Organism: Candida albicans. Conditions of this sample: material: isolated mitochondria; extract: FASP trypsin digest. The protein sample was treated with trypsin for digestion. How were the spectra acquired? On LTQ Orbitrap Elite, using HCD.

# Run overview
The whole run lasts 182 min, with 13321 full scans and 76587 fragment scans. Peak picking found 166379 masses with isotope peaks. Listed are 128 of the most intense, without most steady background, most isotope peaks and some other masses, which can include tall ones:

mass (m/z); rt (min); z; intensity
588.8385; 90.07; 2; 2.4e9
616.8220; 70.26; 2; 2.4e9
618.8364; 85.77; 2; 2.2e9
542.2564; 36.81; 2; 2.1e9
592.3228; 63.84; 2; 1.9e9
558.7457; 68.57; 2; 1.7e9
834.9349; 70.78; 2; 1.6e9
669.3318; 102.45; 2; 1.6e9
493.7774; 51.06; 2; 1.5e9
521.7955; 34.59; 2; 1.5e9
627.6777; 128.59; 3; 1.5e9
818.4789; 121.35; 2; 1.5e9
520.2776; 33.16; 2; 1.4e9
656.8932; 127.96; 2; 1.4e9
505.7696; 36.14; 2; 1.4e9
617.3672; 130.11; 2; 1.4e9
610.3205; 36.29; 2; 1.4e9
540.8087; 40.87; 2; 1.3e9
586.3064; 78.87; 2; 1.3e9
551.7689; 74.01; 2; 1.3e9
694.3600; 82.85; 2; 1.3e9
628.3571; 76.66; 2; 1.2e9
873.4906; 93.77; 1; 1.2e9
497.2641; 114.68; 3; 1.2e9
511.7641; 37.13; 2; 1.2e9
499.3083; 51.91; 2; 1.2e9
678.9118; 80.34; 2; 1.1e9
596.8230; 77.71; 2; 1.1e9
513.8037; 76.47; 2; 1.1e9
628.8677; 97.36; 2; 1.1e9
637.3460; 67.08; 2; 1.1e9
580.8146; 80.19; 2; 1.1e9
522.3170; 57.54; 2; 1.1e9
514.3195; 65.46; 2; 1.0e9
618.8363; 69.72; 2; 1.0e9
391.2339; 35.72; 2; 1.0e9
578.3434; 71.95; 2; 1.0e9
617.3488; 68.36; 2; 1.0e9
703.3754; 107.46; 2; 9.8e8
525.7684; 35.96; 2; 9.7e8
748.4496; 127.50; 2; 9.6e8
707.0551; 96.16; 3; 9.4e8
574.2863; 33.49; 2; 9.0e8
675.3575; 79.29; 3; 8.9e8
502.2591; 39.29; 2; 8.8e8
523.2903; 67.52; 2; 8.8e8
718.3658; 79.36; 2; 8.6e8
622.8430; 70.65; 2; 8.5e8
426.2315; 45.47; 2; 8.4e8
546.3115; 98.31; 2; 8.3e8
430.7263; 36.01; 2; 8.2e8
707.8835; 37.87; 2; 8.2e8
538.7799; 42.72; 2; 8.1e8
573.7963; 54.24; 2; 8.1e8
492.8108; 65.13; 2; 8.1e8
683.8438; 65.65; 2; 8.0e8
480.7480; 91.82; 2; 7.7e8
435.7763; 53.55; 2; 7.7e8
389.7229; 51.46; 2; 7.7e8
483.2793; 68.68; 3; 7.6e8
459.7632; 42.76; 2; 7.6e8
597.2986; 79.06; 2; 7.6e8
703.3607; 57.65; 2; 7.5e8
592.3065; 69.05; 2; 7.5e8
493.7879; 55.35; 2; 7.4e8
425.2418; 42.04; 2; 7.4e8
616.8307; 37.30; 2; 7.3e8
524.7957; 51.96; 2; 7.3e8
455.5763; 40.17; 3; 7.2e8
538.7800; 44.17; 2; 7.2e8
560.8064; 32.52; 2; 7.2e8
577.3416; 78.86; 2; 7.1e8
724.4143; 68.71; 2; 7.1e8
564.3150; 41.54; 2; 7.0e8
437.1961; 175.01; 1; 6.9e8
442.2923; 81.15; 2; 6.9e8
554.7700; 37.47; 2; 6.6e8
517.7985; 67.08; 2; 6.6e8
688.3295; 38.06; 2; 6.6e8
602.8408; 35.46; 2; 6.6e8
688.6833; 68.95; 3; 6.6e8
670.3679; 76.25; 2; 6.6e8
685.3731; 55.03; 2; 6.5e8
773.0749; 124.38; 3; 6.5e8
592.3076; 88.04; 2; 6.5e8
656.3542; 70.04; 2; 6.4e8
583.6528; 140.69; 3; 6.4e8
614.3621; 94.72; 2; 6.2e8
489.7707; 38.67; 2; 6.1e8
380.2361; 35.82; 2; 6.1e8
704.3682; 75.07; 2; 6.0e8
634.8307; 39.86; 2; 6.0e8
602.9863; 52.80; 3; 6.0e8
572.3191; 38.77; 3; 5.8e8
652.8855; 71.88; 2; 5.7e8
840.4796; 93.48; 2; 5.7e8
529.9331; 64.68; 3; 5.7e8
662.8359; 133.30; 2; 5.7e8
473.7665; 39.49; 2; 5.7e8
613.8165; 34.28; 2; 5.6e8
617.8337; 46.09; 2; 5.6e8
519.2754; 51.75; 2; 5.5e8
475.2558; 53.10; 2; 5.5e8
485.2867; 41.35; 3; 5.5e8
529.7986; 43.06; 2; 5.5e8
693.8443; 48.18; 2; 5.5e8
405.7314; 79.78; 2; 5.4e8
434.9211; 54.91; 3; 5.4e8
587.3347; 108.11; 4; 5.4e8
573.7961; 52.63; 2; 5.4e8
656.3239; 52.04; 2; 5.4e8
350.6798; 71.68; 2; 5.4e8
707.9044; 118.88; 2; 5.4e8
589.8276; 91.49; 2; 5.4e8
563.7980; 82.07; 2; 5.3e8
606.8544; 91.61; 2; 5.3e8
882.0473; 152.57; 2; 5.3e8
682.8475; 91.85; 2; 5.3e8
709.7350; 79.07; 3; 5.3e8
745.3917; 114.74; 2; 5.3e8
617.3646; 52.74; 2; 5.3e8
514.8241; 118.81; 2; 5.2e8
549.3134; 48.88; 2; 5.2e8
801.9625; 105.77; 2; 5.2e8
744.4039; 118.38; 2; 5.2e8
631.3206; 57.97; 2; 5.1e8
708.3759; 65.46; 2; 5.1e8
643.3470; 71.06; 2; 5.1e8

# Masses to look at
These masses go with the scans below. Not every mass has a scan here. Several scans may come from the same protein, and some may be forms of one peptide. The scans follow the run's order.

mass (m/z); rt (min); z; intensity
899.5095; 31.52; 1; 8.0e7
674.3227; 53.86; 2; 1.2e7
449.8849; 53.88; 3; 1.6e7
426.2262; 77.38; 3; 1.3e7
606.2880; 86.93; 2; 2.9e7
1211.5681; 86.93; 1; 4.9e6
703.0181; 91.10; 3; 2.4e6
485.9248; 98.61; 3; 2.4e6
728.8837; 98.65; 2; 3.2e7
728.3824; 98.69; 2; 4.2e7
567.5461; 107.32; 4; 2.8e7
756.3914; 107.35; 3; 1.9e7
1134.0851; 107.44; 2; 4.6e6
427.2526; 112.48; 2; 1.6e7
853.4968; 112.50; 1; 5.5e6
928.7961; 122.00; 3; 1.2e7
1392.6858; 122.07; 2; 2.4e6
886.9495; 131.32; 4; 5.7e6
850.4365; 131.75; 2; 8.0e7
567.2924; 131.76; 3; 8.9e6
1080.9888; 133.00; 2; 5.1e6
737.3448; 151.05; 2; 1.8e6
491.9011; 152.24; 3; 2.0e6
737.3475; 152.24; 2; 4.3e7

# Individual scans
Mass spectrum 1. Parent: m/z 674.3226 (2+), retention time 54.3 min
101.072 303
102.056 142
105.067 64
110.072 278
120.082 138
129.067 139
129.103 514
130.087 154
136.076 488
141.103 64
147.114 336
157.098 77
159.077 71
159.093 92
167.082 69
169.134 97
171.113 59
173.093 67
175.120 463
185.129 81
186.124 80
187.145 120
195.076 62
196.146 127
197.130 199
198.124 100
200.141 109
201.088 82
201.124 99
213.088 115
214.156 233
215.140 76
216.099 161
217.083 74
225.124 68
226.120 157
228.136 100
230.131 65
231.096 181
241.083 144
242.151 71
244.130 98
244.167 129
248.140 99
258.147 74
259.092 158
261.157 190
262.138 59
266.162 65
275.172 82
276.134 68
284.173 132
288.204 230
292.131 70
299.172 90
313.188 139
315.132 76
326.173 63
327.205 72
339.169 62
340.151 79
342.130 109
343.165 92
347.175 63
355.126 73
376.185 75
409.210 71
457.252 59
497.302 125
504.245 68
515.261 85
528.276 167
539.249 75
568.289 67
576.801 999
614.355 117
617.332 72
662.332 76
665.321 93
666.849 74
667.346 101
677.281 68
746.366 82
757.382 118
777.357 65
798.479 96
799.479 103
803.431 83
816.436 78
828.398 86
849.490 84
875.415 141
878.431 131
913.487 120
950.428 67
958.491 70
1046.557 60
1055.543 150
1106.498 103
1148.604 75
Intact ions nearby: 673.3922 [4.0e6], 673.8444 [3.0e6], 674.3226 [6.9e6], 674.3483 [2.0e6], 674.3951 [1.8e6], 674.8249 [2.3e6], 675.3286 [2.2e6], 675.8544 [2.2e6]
Candidates:
#1 EETLEELQDNK (confident, 99%)
Protein: Sphingolipid C9-methyltransferase (MTS1, Q5APD4)
Ion assignments:
mz,ion
147.114,y1+
261.157,y2+
376.185,y3+
504.245,y4+
617.332,y5+
746.366,y6+
875.415,y7+
259.092,b2+
129.103,y1-H2O+
130.087,y1-NH3+
244.130,y2-NH3+
241.083,b2-H2O+
342.130,b3-H2O+
102.056,a1+
231.096,a2+
665.321,precursor-H2O++
101.072,Q immonium

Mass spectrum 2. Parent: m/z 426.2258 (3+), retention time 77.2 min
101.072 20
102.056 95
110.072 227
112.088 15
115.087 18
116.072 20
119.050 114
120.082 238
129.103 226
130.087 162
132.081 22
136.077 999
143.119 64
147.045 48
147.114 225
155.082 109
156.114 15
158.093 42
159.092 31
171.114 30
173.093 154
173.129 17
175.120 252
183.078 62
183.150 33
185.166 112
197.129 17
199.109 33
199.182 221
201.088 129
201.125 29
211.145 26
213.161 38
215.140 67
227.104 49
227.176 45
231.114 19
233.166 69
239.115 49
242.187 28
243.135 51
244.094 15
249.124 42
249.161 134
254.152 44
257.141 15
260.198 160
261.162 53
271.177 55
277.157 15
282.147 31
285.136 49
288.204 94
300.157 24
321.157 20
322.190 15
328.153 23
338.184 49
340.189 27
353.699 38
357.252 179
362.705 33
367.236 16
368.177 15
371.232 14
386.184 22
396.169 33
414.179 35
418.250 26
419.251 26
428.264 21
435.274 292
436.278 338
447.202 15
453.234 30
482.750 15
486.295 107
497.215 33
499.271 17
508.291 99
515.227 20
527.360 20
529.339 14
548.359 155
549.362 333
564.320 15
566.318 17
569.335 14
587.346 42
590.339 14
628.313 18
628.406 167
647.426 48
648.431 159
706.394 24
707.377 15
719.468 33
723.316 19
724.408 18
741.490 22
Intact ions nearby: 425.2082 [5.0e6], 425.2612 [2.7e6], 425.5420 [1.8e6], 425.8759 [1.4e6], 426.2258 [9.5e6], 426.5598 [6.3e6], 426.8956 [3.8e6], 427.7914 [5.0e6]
Candidates:
#1 YLEFHTPELK (fairly confident, 90%)
Protein: Sphingolipid C9-methyltransferase (MTS1, Q5APD4)
Ion assignments:
mz,ion
147.114,y1+
260.198,y2+
486.295,y4+
587.346,y5+
724.408,y6+
362.705,y6++
277.157,b2+
129.103,y1-H2O+
130.087,y1-NH3+
242.187,y2-H2O+
371.232,y3-H2O+
569.335,y5-H2O+
706.394,y6-H2O+
707.377,y6-NH3+
353.699,y6-H2O++
249.161,a2+
328.153,int(TPE)
340.189,int(PEL)
368.177,int(FHT-H2O)
386.184,int(FHT)
396.169,int(EFH-H2O)
414.179,int(EFH)
515.227,int(EFHT)
102.056,E immonium
110.072,H immonium
120.082,F immonium
136.077,Y immonium

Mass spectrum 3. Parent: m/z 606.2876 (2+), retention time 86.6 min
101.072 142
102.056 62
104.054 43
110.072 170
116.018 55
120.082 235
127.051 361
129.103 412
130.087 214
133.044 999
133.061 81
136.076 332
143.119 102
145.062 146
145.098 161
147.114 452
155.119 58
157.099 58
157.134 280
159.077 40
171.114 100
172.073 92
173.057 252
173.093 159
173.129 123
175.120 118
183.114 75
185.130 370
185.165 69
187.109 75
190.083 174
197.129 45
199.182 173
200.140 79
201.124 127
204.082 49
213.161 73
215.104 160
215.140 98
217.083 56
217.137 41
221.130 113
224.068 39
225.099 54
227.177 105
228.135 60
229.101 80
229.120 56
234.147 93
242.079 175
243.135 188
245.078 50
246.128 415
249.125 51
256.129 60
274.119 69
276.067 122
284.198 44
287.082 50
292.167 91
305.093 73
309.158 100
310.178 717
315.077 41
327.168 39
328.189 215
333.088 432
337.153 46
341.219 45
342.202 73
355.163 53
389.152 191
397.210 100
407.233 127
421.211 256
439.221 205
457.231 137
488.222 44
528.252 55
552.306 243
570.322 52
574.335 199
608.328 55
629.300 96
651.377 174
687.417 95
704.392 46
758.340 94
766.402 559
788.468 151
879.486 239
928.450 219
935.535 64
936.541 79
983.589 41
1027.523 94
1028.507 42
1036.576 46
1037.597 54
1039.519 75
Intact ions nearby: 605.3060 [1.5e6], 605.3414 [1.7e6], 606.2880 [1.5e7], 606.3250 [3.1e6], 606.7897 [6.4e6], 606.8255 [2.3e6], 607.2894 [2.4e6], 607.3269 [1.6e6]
Candidates:
#1 GDC(cam)LDVLEYK (confident, 99%)
Protein: Sphingolipid C9-methyltransferase (MTS1, Q5APD4)
Ion assignments:
mz,ion
147.114,y1+
310.178,y2+
439.221,y3+
552.306,y4+
651.377,y5+
766.402,y6+
879.486,y7+
1039.519,y8+
173.057,b2+
333.088,b3+
129.103,y1-H2O+
130.087,y1-NH3+
292.167,y2-H2O+
421.211,y3-H2O+
315.077,b3-H2O+
145.062,a2+
305.093,a3+
328.189,int(LDV)
342.202,int(VLE)
389.152,int(DC(cam)L)
457.231,int(DVLE)
488.222,int(C(cam)LDV)
102.056,E immonium
133.044,C(cam) immonium
136.076,Y immonium
Probable second peptide in the scan: TATFTISALQR (2+, m/z 604.84): b2+ 173.093, y1+ 175.120, y5+ 574.335, y6+ 687.417, y7+ 788.468, y8+ 935.535

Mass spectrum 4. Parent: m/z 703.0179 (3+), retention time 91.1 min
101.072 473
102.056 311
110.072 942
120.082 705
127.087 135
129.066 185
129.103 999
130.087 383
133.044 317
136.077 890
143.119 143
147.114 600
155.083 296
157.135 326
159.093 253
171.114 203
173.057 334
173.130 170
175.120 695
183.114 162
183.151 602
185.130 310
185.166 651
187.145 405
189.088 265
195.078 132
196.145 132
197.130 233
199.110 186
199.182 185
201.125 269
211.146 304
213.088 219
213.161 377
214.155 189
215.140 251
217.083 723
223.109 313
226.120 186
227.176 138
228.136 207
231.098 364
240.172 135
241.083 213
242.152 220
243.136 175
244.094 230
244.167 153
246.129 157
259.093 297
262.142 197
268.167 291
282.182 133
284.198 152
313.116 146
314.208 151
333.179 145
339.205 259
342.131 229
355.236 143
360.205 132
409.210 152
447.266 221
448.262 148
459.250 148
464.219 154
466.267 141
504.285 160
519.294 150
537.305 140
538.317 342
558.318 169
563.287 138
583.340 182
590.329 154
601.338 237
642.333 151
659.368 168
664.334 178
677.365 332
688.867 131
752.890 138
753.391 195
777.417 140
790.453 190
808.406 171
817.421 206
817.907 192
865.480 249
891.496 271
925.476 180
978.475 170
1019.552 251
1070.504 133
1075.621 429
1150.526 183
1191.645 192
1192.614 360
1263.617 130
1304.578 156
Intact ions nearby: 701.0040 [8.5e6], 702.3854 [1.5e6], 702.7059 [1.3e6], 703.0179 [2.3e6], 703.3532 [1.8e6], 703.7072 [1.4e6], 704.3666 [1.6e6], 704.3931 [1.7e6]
Candidates:
#1 EETLEELQDNKLTVMADK picked at isotope +1 (fairly confident, 95%)
Protein: Sphingolipid C9-methyltransferase (MTS1, Q5APD4)
Ion assignments:
mz,ion
147.114,y1+
262.142,y2+
333.179,y3+
464.219,y4+
563.287,y5+
664.334,y6+
777.417,y7+
1019.552,y9+
752.890,y13++
817.421,y14++
259.093,b2+
129.103,y1-H2O+
130.087,y1-NH3+
808.406,y14-H2O++
241.083,b2-H2O+
342.131,b3-H2O+
102.056,a1+
231.098,a2+
101.072,Q immonium
753.391,y13++ 13C

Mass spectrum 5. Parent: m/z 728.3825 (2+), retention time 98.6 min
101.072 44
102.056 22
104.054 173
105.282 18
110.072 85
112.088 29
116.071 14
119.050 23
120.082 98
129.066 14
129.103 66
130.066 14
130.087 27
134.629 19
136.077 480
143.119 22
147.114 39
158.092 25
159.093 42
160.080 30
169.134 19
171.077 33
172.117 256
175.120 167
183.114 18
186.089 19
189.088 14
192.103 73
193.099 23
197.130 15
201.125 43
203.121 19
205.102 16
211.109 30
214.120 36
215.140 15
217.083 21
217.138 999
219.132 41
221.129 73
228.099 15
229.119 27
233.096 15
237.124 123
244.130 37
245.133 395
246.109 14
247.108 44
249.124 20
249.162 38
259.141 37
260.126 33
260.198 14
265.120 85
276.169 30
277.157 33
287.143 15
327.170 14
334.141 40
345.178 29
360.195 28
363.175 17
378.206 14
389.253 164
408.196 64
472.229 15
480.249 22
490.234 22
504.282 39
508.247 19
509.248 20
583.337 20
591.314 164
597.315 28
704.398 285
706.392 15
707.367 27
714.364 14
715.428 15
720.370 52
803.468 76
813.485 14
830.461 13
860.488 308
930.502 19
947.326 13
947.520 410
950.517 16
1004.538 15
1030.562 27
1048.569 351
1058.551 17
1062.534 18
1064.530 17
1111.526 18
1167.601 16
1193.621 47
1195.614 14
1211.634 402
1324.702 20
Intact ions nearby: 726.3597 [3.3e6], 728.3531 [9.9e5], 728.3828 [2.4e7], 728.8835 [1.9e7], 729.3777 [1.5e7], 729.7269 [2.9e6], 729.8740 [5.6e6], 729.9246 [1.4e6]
Candidates:
#1 MIYTSGVISDITR (confident, 99%)
Protein: Sphingolipid C9-methyltransferase (MTS1, Q5APD4)
Ion assignments:
mz,ion
175.120,y1+
276.169,y2+
389.253,y3+
504.282,y4+
591.314,y5+
704.398,y6+
803.468,y7+
860.488,y8+
947.520,y9+
1048.569,y10+
1211.634,y11+
245.133,b2+
408.196,b3+
509.248,b4+
158.092,y1-NH3+
259.141,y2-NH3+
930.502,y9-NH3+
1030.562,y10-H2O+
1193.621,y11-H2O+
597.315,y11-H2O++
217.138,a2+
171.077,int(TS-H2O)
183.114,int(IS-H2O)
189.088,int(TS)
197.130,int(IT-H2O)
201.125,int(IS)
215.140,int(IT)
228.099,int(TSG-H2O)
229.119,int(DI)
237.124,int(YT-CO)
244.130,int(SGV)
246.109,int(TSG)
247.108,int(YT-H2O)
249.162,int(IY-CO)
265.120,int(YT)
277.157,int(IY)
345.178,int(TSGV)
360.195,int(IYT-H2O)
378.206,int(IYT)
104.054,M immonium
112.088,R-NH3 immonium
136.077,Y immonium

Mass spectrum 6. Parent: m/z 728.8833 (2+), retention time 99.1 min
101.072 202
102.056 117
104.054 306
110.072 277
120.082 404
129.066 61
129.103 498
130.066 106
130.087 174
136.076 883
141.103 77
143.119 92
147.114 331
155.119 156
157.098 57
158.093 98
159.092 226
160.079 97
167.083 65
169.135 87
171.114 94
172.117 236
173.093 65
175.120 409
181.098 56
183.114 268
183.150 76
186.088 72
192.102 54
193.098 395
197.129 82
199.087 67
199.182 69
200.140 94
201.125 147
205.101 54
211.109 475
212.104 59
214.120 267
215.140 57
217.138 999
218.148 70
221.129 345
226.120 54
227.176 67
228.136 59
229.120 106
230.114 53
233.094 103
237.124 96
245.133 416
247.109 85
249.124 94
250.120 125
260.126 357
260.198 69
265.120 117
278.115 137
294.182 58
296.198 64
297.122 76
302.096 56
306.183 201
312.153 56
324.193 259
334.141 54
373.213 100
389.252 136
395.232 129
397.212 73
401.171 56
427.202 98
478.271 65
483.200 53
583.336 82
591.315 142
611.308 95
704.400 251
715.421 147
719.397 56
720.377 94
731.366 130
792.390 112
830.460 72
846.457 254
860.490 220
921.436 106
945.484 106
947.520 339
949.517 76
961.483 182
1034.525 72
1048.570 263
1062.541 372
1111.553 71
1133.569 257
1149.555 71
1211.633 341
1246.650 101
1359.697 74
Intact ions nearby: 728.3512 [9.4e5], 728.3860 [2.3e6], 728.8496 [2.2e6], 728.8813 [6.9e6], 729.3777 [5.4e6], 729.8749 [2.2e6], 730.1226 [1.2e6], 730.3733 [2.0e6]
Candidates:
#1 MIYTSGVISDITR picked at isotope +1 (confident, 99%)
Protein: Sphingolipid C9-methyltransferase (MTS1, Q5APD4)
Ion assignments:
mz,ion
175.120,y1+
389.252,y3+
591.315,y5+
704.400,y6+
860.490,y8+
947.520,y9+
1048.570,y10+
1211.633,y11+
245.133,b2+
158.093,y1-NH3+
217.138,a2+
104.054,M immonium
136.076,Y immonium

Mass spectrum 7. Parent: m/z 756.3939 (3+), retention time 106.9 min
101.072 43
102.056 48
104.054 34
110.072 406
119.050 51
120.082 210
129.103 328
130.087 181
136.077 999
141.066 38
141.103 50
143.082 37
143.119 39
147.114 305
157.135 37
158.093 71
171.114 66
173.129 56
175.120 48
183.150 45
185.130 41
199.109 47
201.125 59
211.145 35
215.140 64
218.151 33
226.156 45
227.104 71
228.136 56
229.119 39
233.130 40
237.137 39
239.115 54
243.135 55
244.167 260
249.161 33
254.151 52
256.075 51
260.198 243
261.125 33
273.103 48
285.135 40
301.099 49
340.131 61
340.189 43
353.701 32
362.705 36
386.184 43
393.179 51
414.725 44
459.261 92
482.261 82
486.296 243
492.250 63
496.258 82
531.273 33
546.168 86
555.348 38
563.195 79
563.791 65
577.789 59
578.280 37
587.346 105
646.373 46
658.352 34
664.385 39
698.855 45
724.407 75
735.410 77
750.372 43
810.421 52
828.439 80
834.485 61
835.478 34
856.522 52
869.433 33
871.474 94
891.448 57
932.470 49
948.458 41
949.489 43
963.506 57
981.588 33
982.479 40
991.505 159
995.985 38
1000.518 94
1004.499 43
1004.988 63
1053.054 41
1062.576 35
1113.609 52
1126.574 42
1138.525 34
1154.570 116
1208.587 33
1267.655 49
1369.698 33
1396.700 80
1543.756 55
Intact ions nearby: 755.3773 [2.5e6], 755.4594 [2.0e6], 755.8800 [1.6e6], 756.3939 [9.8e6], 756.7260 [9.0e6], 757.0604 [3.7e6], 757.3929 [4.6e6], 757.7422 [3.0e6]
Compared with scan 2, the neutral mass is about 990.50 Da heavier. The peaks in common include scan 2's y1+, y2+, y4+, y5+, y6+ and y6++. Shifted by that mass: that scan's b2+ to 1267.655 (b10+ here).
Candidates:
#1 YPNRPISYYLEFHTPELK (confident, 98%)
Protein: Sphingolipid C9-methyltransferase (MTS1, Q5APD4)
Ion assignments:
mz,ion
147.114,y1+
260.198,y2+
486.296,y4+
587.346,y5+
724.407,y6+
362.705,y6++
871.474,y7+
1000.518,y8+
1113.609,y9+
261.125,b2+
531.273,b4+
828.439,b7+
414.725,b7++
991.505,b8+
496.258,b8++
1154.570,b9+
577.789,b9++
1267.655,b10+
1396.700,b11+
698.855,b11++
1543.756,b12+
891.448,b14++
1004.499,b16++
129.103,y1-H2O+
130.087,y1-NH3+
353.701,y6-H2O++
492.250,y8-NH3++
810.421,b7-H2O+
995.985,b16-NH3++
233.130,a2+
963.506,a8+
1126.574,a9+
171.114,int(TP-CO)
173.129,int(IS-CO)
183.150,int(PI-CO)
199.109,int(TP)
201.125,int(IS)
211.145,int(PI)
215.140,int(LE-CO)
227.104,int(PE)
239.115,int(HT)
243.135,int(LE)
285.135,int(FH)
340.189,int(PEL)
386.184,int(FHT)
102.056,E immonium
110.072,H immonium
120.082,F immonium
136.077,Y immonium
Probable second peptide in the scan: HVINSIIGSGLNMSGTIDPTNK (3+, m/z 756.73): b2+ 237.137, y4+ 459.261, b6+ 664.385, b8+ 834.485, y9+ 932.470

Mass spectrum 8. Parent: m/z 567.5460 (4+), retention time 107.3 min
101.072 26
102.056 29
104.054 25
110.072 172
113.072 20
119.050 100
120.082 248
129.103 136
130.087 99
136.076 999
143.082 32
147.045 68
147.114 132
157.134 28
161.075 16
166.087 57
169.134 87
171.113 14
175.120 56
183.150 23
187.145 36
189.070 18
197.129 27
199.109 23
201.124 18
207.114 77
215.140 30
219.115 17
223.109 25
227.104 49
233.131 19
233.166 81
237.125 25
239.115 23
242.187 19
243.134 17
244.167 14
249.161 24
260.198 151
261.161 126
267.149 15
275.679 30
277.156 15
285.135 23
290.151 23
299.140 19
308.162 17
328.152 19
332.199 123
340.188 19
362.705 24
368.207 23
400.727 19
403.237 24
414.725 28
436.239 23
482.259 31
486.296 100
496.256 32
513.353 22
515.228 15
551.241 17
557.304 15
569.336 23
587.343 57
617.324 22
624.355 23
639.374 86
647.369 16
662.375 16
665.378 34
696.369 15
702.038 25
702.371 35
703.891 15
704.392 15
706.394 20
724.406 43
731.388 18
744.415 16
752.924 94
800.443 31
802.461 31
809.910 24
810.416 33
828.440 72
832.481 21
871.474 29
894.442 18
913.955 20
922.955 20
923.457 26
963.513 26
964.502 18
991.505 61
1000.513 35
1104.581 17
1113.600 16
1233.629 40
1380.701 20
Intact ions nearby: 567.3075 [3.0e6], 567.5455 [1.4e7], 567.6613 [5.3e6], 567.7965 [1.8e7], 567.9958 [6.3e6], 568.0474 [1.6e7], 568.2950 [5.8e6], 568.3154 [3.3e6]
Same neutral mass as scan 7, at another charge and at about the same time. Recurring here: that scan's y2+, y4+, y5+, y6+, y6++, y7+, y8+ and y9+.
Candidates:
#1 YPNRPISYYLEFHTPELK (confident, 99%)
Protein: Sphingolipid C9-methyltransferase (MTS1, Q5APD4)
Ion assignments:
mz,ion
147.114,y1+
260.198,y2+
486.296,y4+
587.343,y5+
724.406,y6+
362.705,y6++
871.474,y7+
436.239,y7++
1000.513,y8+
1113.600,y9+
557.304,y9++
702.038,y17+++
828.440,b7+
414.725,b7++
991.505,b8+
496.256,b8++
129.103,y1-H2O+
130.087,y1-NH3+
242.187,y2-H2O+
569.336,y5-H2O+
706.394,y6-H2O+
233.131,a2+
800.443,a7+
963.513,a8+
171.113,int(TP-CO)
199.109,int(TP)
201.124,int(IS)
215.140,int(LE-CO)
227.104,int(PE)
239.115,int(HT)
243.134,int(LE)
249.161,int(YL-CO)
277.156,int(YL)
285.135,int(FH)
328.152,int(TPE)
340.188,int(PEL)
368.207,int(PNR)
515.228,int(EFHT)
665.378,int(PNRPIS)
102.056,E immonium
110.072,H immonium
120.082,F immonium
136.076,Y immonium
702.371,y17+++ 13C

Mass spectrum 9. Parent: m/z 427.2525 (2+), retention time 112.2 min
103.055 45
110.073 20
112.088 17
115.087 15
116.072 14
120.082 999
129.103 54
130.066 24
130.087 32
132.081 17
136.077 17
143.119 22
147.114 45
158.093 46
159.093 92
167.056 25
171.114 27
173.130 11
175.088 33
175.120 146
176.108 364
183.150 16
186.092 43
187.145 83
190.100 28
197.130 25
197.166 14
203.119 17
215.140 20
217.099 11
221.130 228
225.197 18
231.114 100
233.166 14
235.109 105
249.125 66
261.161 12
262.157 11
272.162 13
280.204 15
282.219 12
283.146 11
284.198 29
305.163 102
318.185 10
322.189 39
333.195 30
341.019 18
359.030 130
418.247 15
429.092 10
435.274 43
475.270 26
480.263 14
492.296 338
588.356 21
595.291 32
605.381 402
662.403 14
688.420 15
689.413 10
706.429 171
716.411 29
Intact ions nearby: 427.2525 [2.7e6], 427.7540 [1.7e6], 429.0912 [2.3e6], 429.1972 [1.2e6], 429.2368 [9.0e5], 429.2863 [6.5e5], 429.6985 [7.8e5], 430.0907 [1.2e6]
Candidates:
#1 FTLGLFR (confident, 99%)
Protein: Sphingolipid C9-methyltransferase (MTS1, Q5APD4)
Ion assignments:
mz,ion
175.120,y1+
322.189,y2+
435.274,y3+
492.296,y4+
605.381,y5+
706.429,y6+
249.125,b2+
158.093,y1-NH3+
305.163,y2-NH3+
475.270,y4-NH3+
588.356,y5-NH3+
688.420,y6-H2O+
231.114,b2-H2O+
221.130,a2+
418.247,precursor-H2O++
143.119,int(LG-CO)
171.114,int(LG)
187.145,int(TL-CO)
197.130,int(TL-H2O)
215.140,int(TL)
233.166,int(LF-CO)
261.161,int(LF)
272.162,int(TLG)
284.198,int(LGL)
318.185,int(GLF)
112.088,R-NH3 immonium
120.082,F immonium

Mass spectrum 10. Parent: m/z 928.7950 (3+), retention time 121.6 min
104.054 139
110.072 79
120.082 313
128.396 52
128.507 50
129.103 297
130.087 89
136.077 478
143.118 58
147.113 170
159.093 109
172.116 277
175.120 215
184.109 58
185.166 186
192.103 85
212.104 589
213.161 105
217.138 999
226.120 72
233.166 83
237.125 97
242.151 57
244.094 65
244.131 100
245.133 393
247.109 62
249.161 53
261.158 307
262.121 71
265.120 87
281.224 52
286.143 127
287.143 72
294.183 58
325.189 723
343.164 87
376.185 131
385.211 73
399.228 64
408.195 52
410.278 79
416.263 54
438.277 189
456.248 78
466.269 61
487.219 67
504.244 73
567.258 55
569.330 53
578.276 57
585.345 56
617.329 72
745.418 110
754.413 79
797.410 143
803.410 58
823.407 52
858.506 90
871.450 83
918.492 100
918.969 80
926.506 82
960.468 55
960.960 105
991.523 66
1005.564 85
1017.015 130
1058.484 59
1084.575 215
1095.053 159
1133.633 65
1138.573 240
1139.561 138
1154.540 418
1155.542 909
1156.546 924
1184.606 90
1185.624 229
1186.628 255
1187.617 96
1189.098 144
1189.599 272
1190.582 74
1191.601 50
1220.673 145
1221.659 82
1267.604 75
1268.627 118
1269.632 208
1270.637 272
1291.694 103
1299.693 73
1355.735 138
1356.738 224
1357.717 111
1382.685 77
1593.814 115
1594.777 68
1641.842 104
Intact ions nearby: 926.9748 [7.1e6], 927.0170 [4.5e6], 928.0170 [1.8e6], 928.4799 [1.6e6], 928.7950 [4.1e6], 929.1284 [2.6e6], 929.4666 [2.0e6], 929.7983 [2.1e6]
Against scan 1, this peptide measures about 1436.73 Da heavier. The peaks in common include that scan's y1+, y2+, y3+, y4+ and y5+.
Candidates:
#1 MIYTSGVISDITREETLEELQDNK (fairly confident, 90%)
Protein: Sphingolipid C9-methyltransferase (MTS1, Q5APD4)
Ion assignments:
mz,ion
147.113,y1+
261.158,y2+
376.185,y3+
504.244,y4+
617.329,y5+
960.468,y16++
1017.015,y17++
1095.053,y19++
1138.573,y20++
1189.098,y21++
1270.637,y22++
245.133,b2+
408.195,b3+
129.103,y1-H2O+
130.087,y1-NH3+
244.131,y2-NH3+
487.219,y4-NH3+
217.138,a2+
104.054,M immonium
136.077,Y immonium
1189.599,y21++ 13C

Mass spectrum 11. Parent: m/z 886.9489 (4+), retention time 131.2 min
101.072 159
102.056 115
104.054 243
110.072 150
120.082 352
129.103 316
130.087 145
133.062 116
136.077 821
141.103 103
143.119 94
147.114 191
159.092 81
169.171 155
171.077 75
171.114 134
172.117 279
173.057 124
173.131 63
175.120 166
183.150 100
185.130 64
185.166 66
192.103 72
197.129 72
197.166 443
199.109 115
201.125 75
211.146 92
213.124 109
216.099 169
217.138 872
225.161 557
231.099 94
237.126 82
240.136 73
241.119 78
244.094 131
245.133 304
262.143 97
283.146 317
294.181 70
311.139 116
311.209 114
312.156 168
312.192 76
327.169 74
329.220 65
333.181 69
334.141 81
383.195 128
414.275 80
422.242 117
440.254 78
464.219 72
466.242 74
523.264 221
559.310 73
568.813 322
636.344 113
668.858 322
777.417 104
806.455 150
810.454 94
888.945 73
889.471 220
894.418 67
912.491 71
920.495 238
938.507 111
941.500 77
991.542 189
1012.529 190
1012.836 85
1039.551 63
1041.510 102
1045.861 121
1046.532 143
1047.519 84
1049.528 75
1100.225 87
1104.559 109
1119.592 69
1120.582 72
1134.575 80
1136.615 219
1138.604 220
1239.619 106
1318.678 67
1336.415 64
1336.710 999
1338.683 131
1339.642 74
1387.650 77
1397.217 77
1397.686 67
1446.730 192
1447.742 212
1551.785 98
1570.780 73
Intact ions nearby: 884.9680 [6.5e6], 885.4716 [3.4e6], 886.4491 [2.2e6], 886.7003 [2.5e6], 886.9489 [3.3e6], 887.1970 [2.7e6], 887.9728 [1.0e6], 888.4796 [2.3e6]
Candidates:
#1 MIYTSGVISDITREETLEELQDNKLTVMADK picked at isotope +2 (leaning, 70%)
#2 MIYTSGVISDITREETLEELQ(deam)DNKLTVMADK picked at isotope +1 (doubtful, 10%)
#3 MIYTSGVISDITREETLEELQDN(deam)KLTVMADK picked at isotope +1 (doubtful, 10%)
Protein: Sphingolipid C9-methyltransferase (MTS1, Q5APD4)
Ion assignments under the best match:
mz,ion
147.114,y1+
262.143,y2+
333.181,y3+
464.219,y4+
777.417,y7+
1134.575,y10+
1339.642,y23++
1045.861,y28+++
1100.225,y29+++
245.133,b2+
129.103,y1-H2O+
130.087,y1-NH3+
217.138,a2+
101.072,Q immonium
102.056,E immonium
104.054,M immonium
136.077,Y immonium

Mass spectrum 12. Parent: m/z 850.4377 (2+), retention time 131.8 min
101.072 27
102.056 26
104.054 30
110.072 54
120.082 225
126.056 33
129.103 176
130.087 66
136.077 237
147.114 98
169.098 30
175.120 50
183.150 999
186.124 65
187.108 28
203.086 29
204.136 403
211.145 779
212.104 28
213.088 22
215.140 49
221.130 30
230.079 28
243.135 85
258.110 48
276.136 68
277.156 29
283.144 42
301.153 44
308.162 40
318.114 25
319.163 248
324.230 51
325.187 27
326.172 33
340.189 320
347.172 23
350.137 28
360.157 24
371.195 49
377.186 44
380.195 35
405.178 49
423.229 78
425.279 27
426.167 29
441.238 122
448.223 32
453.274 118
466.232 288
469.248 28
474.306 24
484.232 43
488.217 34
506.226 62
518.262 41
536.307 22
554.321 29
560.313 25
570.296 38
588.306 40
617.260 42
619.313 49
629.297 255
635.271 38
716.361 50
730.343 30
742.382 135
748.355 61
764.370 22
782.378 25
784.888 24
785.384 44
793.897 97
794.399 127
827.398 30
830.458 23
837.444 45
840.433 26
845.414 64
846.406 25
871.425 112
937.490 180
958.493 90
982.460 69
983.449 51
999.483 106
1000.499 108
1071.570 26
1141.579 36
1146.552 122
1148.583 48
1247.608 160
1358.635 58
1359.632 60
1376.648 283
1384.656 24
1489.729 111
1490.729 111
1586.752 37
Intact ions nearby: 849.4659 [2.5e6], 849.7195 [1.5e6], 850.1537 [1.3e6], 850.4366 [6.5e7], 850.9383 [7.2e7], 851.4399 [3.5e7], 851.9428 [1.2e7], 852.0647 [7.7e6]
Candidates:
#1 IPIETFQELYFDGK (confident, 99%)
Protein: Sphingolipid C9-methyltransferase (MTS1, Q5APD4)
Ion assignments:
mz,ion
147.114,y1+
204.136,y2+
319.163,y3+
466.232,y4+
629.297,y5+
742.382,y6+
871.425,y7+
999.483,y8+
1146.552,y9+
1247.608,y10+
1376.648,y11+
1489.729,y12+
793.897,y13++
211.145,b2+
324.230,b3+
453.274,b4+
554.321,b5+
958.493,b8+
1071.570,b9+
129.103,y1-H2O+
130.087,y1-NH3+
186.124,y2-H2O+
187.108,y2-NH3+
301.153,y3-H2O+
448.223,y4-H2O+
982.460,y8-NH3+
1358.635,y11-H2O+
784.888,y13-H2O++
785.384,y13-NH3++
536.307,b5-H2O+
183.150,a2+
425.279,a4+
215.140,int(IE-CO)
243.135,int(IE)
258.110,int(QE)
276.136,int(FQ)
277.156,int(LY)
340.189,int(PIE)
371.195,int(QEL)
377.186,int(TFQ)
405.178,int(FQE)
426.167,int(YFD)
441.238,int(PIET)
506.226,int(ETFQ)
518.262,int(FQEL)
588.306,int(PIETF)
716.361,int(PIETFQ)
101.072,Q immonium
102.056,E immonium
120.082,F immonium
136.077,Y immonium
794.399,y13++ 13C
1359.632,y11-H2O+ 13C
1490.729,y12+ 13C

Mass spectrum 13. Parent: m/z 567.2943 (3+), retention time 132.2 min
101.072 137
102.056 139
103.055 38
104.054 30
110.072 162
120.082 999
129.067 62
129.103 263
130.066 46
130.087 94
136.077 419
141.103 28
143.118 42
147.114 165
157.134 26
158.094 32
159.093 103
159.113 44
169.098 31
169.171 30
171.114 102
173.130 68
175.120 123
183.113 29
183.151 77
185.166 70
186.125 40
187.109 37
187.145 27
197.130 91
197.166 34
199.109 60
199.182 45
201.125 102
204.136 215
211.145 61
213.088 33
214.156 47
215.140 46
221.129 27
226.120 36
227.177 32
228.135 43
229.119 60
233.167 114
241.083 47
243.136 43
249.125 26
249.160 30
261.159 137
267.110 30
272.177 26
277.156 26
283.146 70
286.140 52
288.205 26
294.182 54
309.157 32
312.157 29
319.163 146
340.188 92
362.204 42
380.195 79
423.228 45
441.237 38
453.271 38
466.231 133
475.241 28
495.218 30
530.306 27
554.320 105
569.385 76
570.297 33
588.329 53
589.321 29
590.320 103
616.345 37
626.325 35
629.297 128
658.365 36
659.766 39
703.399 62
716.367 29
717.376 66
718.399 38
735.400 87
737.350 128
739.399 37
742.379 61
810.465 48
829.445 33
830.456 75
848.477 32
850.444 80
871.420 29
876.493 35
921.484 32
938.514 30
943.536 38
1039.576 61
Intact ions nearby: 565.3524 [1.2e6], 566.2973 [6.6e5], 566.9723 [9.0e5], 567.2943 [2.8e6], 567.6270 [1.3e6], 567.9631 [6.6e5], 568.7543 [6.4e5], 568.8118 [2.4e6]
Same neutral mass as scan 12, in a different charge state and at about the same time. Shared peaks include scan 12's b5+, y1+, y2+, y3+, y4+, y5+, y6+ and y7+.
Candidates:
#1 IPIETFQELYFDGK (confident, 99%)
Protein: Sphingolipid C9-methyltransferase (MTS1, Q5APD4)
Ion assignments:
mz,ion
147.114,y1+
204.136,y2+
319.163,y3+
466.231,y4+
629.297,y5+
742.379,y6+
871.420,y7+
211.145,b2+
453.271,b4+
554.320,b5+
829.445,b7+
129.103,y1-H2O+
130.087,y1-NH3+
186.125,y2-H2O+
187.109,y2-NH3+
183.151,a2+
340.188,int(PIE)
441.237,int(PIET)
716.367,int(PIETFQ)
101.072,Q immonium
102.056,E immonium
120.082,F immonium
136.077,Y immonium
Probable second peptide in the scan: IEHIEDIFIDLTNK (3+, m/z 567.31): b2+ 243.136, y3+ 362.204, b3+ 380.195, y5+ 590.320, y6+ 703.399, b6+ 737.350

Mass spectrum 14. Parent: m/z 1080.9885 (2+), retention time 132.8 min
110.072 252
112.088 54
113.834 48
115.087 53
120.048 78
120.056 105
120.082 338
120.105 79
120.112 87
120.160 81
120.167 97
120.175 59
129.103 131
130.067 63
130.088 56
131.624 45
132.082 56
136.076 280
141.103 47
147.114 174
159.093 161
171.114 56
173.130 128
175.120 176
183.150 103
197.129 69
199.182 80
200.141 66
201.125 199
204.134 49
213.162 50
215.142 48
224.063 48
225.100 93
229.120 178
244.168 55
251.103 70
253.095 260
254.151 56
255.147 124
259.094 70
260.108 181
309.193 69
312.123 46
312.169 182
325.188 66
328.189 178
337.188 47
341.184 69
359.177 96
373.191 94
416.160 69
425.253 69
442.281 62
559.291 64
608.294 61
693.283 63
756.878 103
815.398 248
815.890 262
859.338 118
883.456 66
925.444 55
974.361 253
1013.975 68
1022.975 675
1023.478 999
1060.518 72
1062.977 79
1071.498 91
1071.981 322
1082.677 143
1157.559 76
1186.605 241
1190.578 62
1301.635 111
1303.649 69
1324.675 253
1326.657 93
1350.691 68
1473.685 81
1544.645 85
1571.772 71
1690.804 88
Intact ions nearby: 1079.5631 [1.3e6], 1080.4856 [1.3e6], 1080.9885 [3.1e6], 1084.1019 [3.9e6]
Candidates:
#1 DHYDRGDDFYTWFLGPR picked at isotope +1 (confident, 99%)
Protein: Sphingolipid C9-methyltransferase (MTS1, Q5APD4)
Ion assignments:
mz,ion
175.120,y1+
442.281,y4+
1186.605,y9+
1301.635,y10+
1473.685,y12+
815.398,y13++
1022.975,y16++
253.095,b2+
416.160,b3+
859.338,b7+
974.361,b8+
693.283,b11++
255.147,y2-NH3+
312.169,y3-NH3+
425.253,y4-NH3+
1013.975,y16-H2O++
225.100,a2+
1071.981,precursor-NH3++
171.114,int(LG)
110.072,H immonium
112.088,R-NH3 immonium
120.082,F immonium
136.076,Y immonium
159.093,W immonium
1023.478,y16++ 13C

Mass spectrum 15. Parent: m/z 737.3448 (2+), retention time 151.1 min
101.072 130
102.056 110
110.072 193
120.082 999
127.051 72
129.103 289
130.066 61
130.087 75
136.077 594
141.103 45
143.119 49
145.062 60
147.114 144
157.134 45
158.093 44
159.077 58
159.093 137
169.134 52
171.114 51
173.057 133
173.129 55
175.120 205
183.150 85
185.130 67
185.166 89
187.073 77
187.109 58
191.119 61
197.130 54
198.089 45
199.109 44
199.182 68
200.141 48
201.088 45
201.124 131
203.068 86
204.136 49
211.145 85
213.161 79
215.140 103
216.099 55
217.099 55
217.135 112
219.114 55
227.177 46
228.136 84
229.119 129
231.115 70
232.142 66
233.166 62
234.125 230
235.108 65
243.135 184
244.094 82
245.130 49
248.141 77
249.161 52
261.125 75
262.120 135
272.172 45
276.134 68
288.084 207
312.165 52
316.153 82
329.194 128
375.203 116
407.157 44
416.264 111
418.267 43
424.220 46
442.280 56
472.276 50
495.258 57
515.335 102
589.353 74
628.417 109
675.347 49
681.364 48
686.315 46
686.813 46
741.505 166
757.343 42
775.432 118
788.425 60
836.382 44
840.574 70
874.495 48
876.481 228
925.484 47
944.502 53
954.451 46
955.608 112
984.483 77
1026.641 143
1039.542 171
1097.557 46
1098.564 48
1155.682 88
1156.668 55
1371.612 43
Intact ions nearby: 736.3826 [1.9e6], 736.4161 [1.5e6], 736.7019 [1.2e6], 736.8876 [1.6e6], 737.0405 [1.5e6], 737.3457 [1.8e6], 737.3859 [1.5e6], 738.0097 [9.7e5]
Candidates:
#1 GDDFYTWFLGPR (confident, 99%)
Protein: Sphingolipid C9-methyltransferase (MTS1, Q5APD4)
Ion assignments:
mz,ion
175.120,y1+
272.172,y2+
329.194,y3+
442.280,y4+
589.353,y5+
775.432,y6+
876.481,y7+
1039.542,y8+
173.057,b2+
288.084,b3+
158.093,y1-NH3+
312.165,y3-NH3+
145.062,a2+
120.082,F immonium
136.077,Y immonium
159.093,W immonium
Probable second peptide in the scan: SDLEADVLLVAIGR (2+, m/z 735.92): b2+ 203.068, y2+ 232.142, b3+ 316.153, y4+ 416.264, y5+ 515.335, y6+ 628.417, y7+ 741.505, y8+ 840.574, y10+ 1026.641, y11+ 1155.682

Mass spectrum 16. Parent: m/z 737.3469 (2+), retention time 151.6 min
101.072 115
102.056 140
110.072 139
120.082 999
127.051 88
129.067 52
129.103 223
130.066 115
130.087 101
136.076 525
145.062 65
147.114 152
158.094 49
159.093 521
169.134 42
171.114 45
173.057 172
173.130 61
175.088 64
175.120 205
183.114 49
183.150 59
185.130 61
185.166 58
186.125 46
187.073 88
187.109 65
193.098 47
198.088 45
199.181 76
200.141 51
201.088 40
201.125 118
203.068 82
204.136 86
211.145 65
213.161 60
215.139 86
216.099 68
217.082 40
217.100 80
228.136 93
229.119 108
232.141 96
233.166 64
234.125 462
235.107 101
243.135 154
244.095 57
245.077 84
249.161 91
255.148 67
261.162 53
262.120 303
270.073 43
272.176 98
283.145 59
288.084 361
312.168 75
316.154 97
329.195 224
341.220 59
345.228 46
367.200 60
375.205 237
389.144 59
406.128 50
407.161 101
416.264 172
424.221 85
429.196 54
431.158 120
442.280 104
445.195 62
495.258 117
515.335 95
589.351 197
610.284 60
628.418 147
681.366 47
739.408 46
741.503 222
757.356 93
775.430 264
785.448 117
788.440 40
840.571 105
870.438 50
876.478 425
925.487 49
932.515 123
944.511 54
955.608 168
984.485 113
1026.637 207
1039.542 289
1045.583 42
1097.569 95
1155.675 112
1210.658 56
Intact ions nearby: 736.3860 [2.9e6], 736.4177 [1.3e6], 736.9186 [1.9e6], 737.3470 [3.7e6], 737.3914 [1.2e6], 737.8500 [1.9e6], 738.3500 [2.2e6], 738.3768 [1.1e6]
Same precursor as scan 15. Recurring here: scan 15's y1+, y2+, y3+, y4+, y5+, y6+, y7+ and y8+.
Candidates:
#1 GDDFYTWFLGPR (confident, 99%)
Protein: Sphingolipid C9-methyltransferase (MTS1, Q5APD4)
Ion assignments:
mz,ion
175.120,y1+
272.176,y2+
329.195,y3+
442.280,y4+
589.351,y5+
775.430,y6+
876.478,y7+
1039.542,y8+
173.057,b2+
288.084,b3+
158.094,y1-NH3+
255.148,y2-NH3+
312.168,y3-NH3+
270.073,b3-H2O+
145.062,a2+
120.082,F immonium
136.076,Y immonium
159.093,W immonium
Probable second peptide in the scan: NFIINLFDAGYGK (2+, m/z 736.38): y1+ 147.114, y2+ 204.136, b2+ 262.120, y3+ 367.200, b3+ 375.205, y4+ 424.221, y5+ 495.258, y6+ 610.284, y7+ 757.356, y8+ 870.438, y9+ 984.485, y10+ 1097.569, y11+ 1210.658

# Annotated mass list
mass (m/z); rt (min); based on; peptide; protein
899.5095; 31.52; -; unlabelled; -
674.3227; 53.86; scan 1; EETLEELQDNK; MTS1
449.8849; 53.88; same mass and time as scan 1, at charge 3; EETLEELQDNK; MTS1
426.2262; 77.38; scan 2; YLEFHTPELK; MTS1
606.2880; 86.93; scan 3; GDC(cam)LDVLEYK; MTS1
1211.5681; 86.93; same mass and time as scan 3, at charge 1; GDC(cam)LDVLEYK; MTS1
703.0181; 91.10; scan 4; EETLEELQDNKLTVMADK picked at isotope +1; MTS1
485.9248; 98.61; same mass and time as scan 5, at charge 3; MIYTSGVISDITR; MTS1
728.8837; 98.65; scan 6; MIYTSGVISDITR picked at isotope +1; MTS1
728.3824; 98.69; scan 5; MIYTSGVISDITR; MTS1
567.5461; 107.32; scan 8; YPNRPISYYLEFHTPELK; MTS1
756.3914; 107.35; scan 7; YPNRPISYYLEFHTPELK; MTS1
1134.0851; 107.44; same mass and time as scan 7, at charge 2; YPNRPISYYLEFHTPELK; MTS1
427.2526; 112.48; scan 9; FTLGLFR; MTS1
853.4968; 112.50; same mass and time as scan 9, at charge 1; FTLGLFR; MTS1
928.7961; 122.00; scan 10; MIYTSGVISDITREETLEELQDNK; MTS1
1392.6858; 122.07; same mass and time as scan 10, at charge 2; MIYTSGVISDITREETLEELQDNK; MTS1
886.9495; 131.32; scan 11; MIYTSGVISDITREETLEELQDNKLTVMADK picked at isotope +2 (uncertain); MTS1
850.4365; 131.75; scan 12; IPIETFQELYFDGK; MTS1
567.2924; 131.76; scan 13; IPIETFQELYFDGK; MTS1
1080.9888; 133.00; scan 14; DHYDRGDDFYTWFLGPR picked at isotope +1; MTS1
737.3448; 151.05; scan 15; GDDFYTWFLGPR; MTS1
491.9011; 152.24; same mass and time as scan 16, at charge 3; GDDFYTWFLGPR; MTS1
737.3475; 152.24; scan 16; GDDFYTWFLGPR; MTS1

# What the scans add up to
- Scans 1, 2, 3, 4, 5, 6, 7, 8, 9, 10, 11, 12, 13, 14, 15 and 16: 12 peptides of Sphingolipid C9-methyltransferase (MTS1, Q5APD4). These scans cover residues 107-124, 138-151, 156-165, 173-179 and 203-250 of its 513 residues.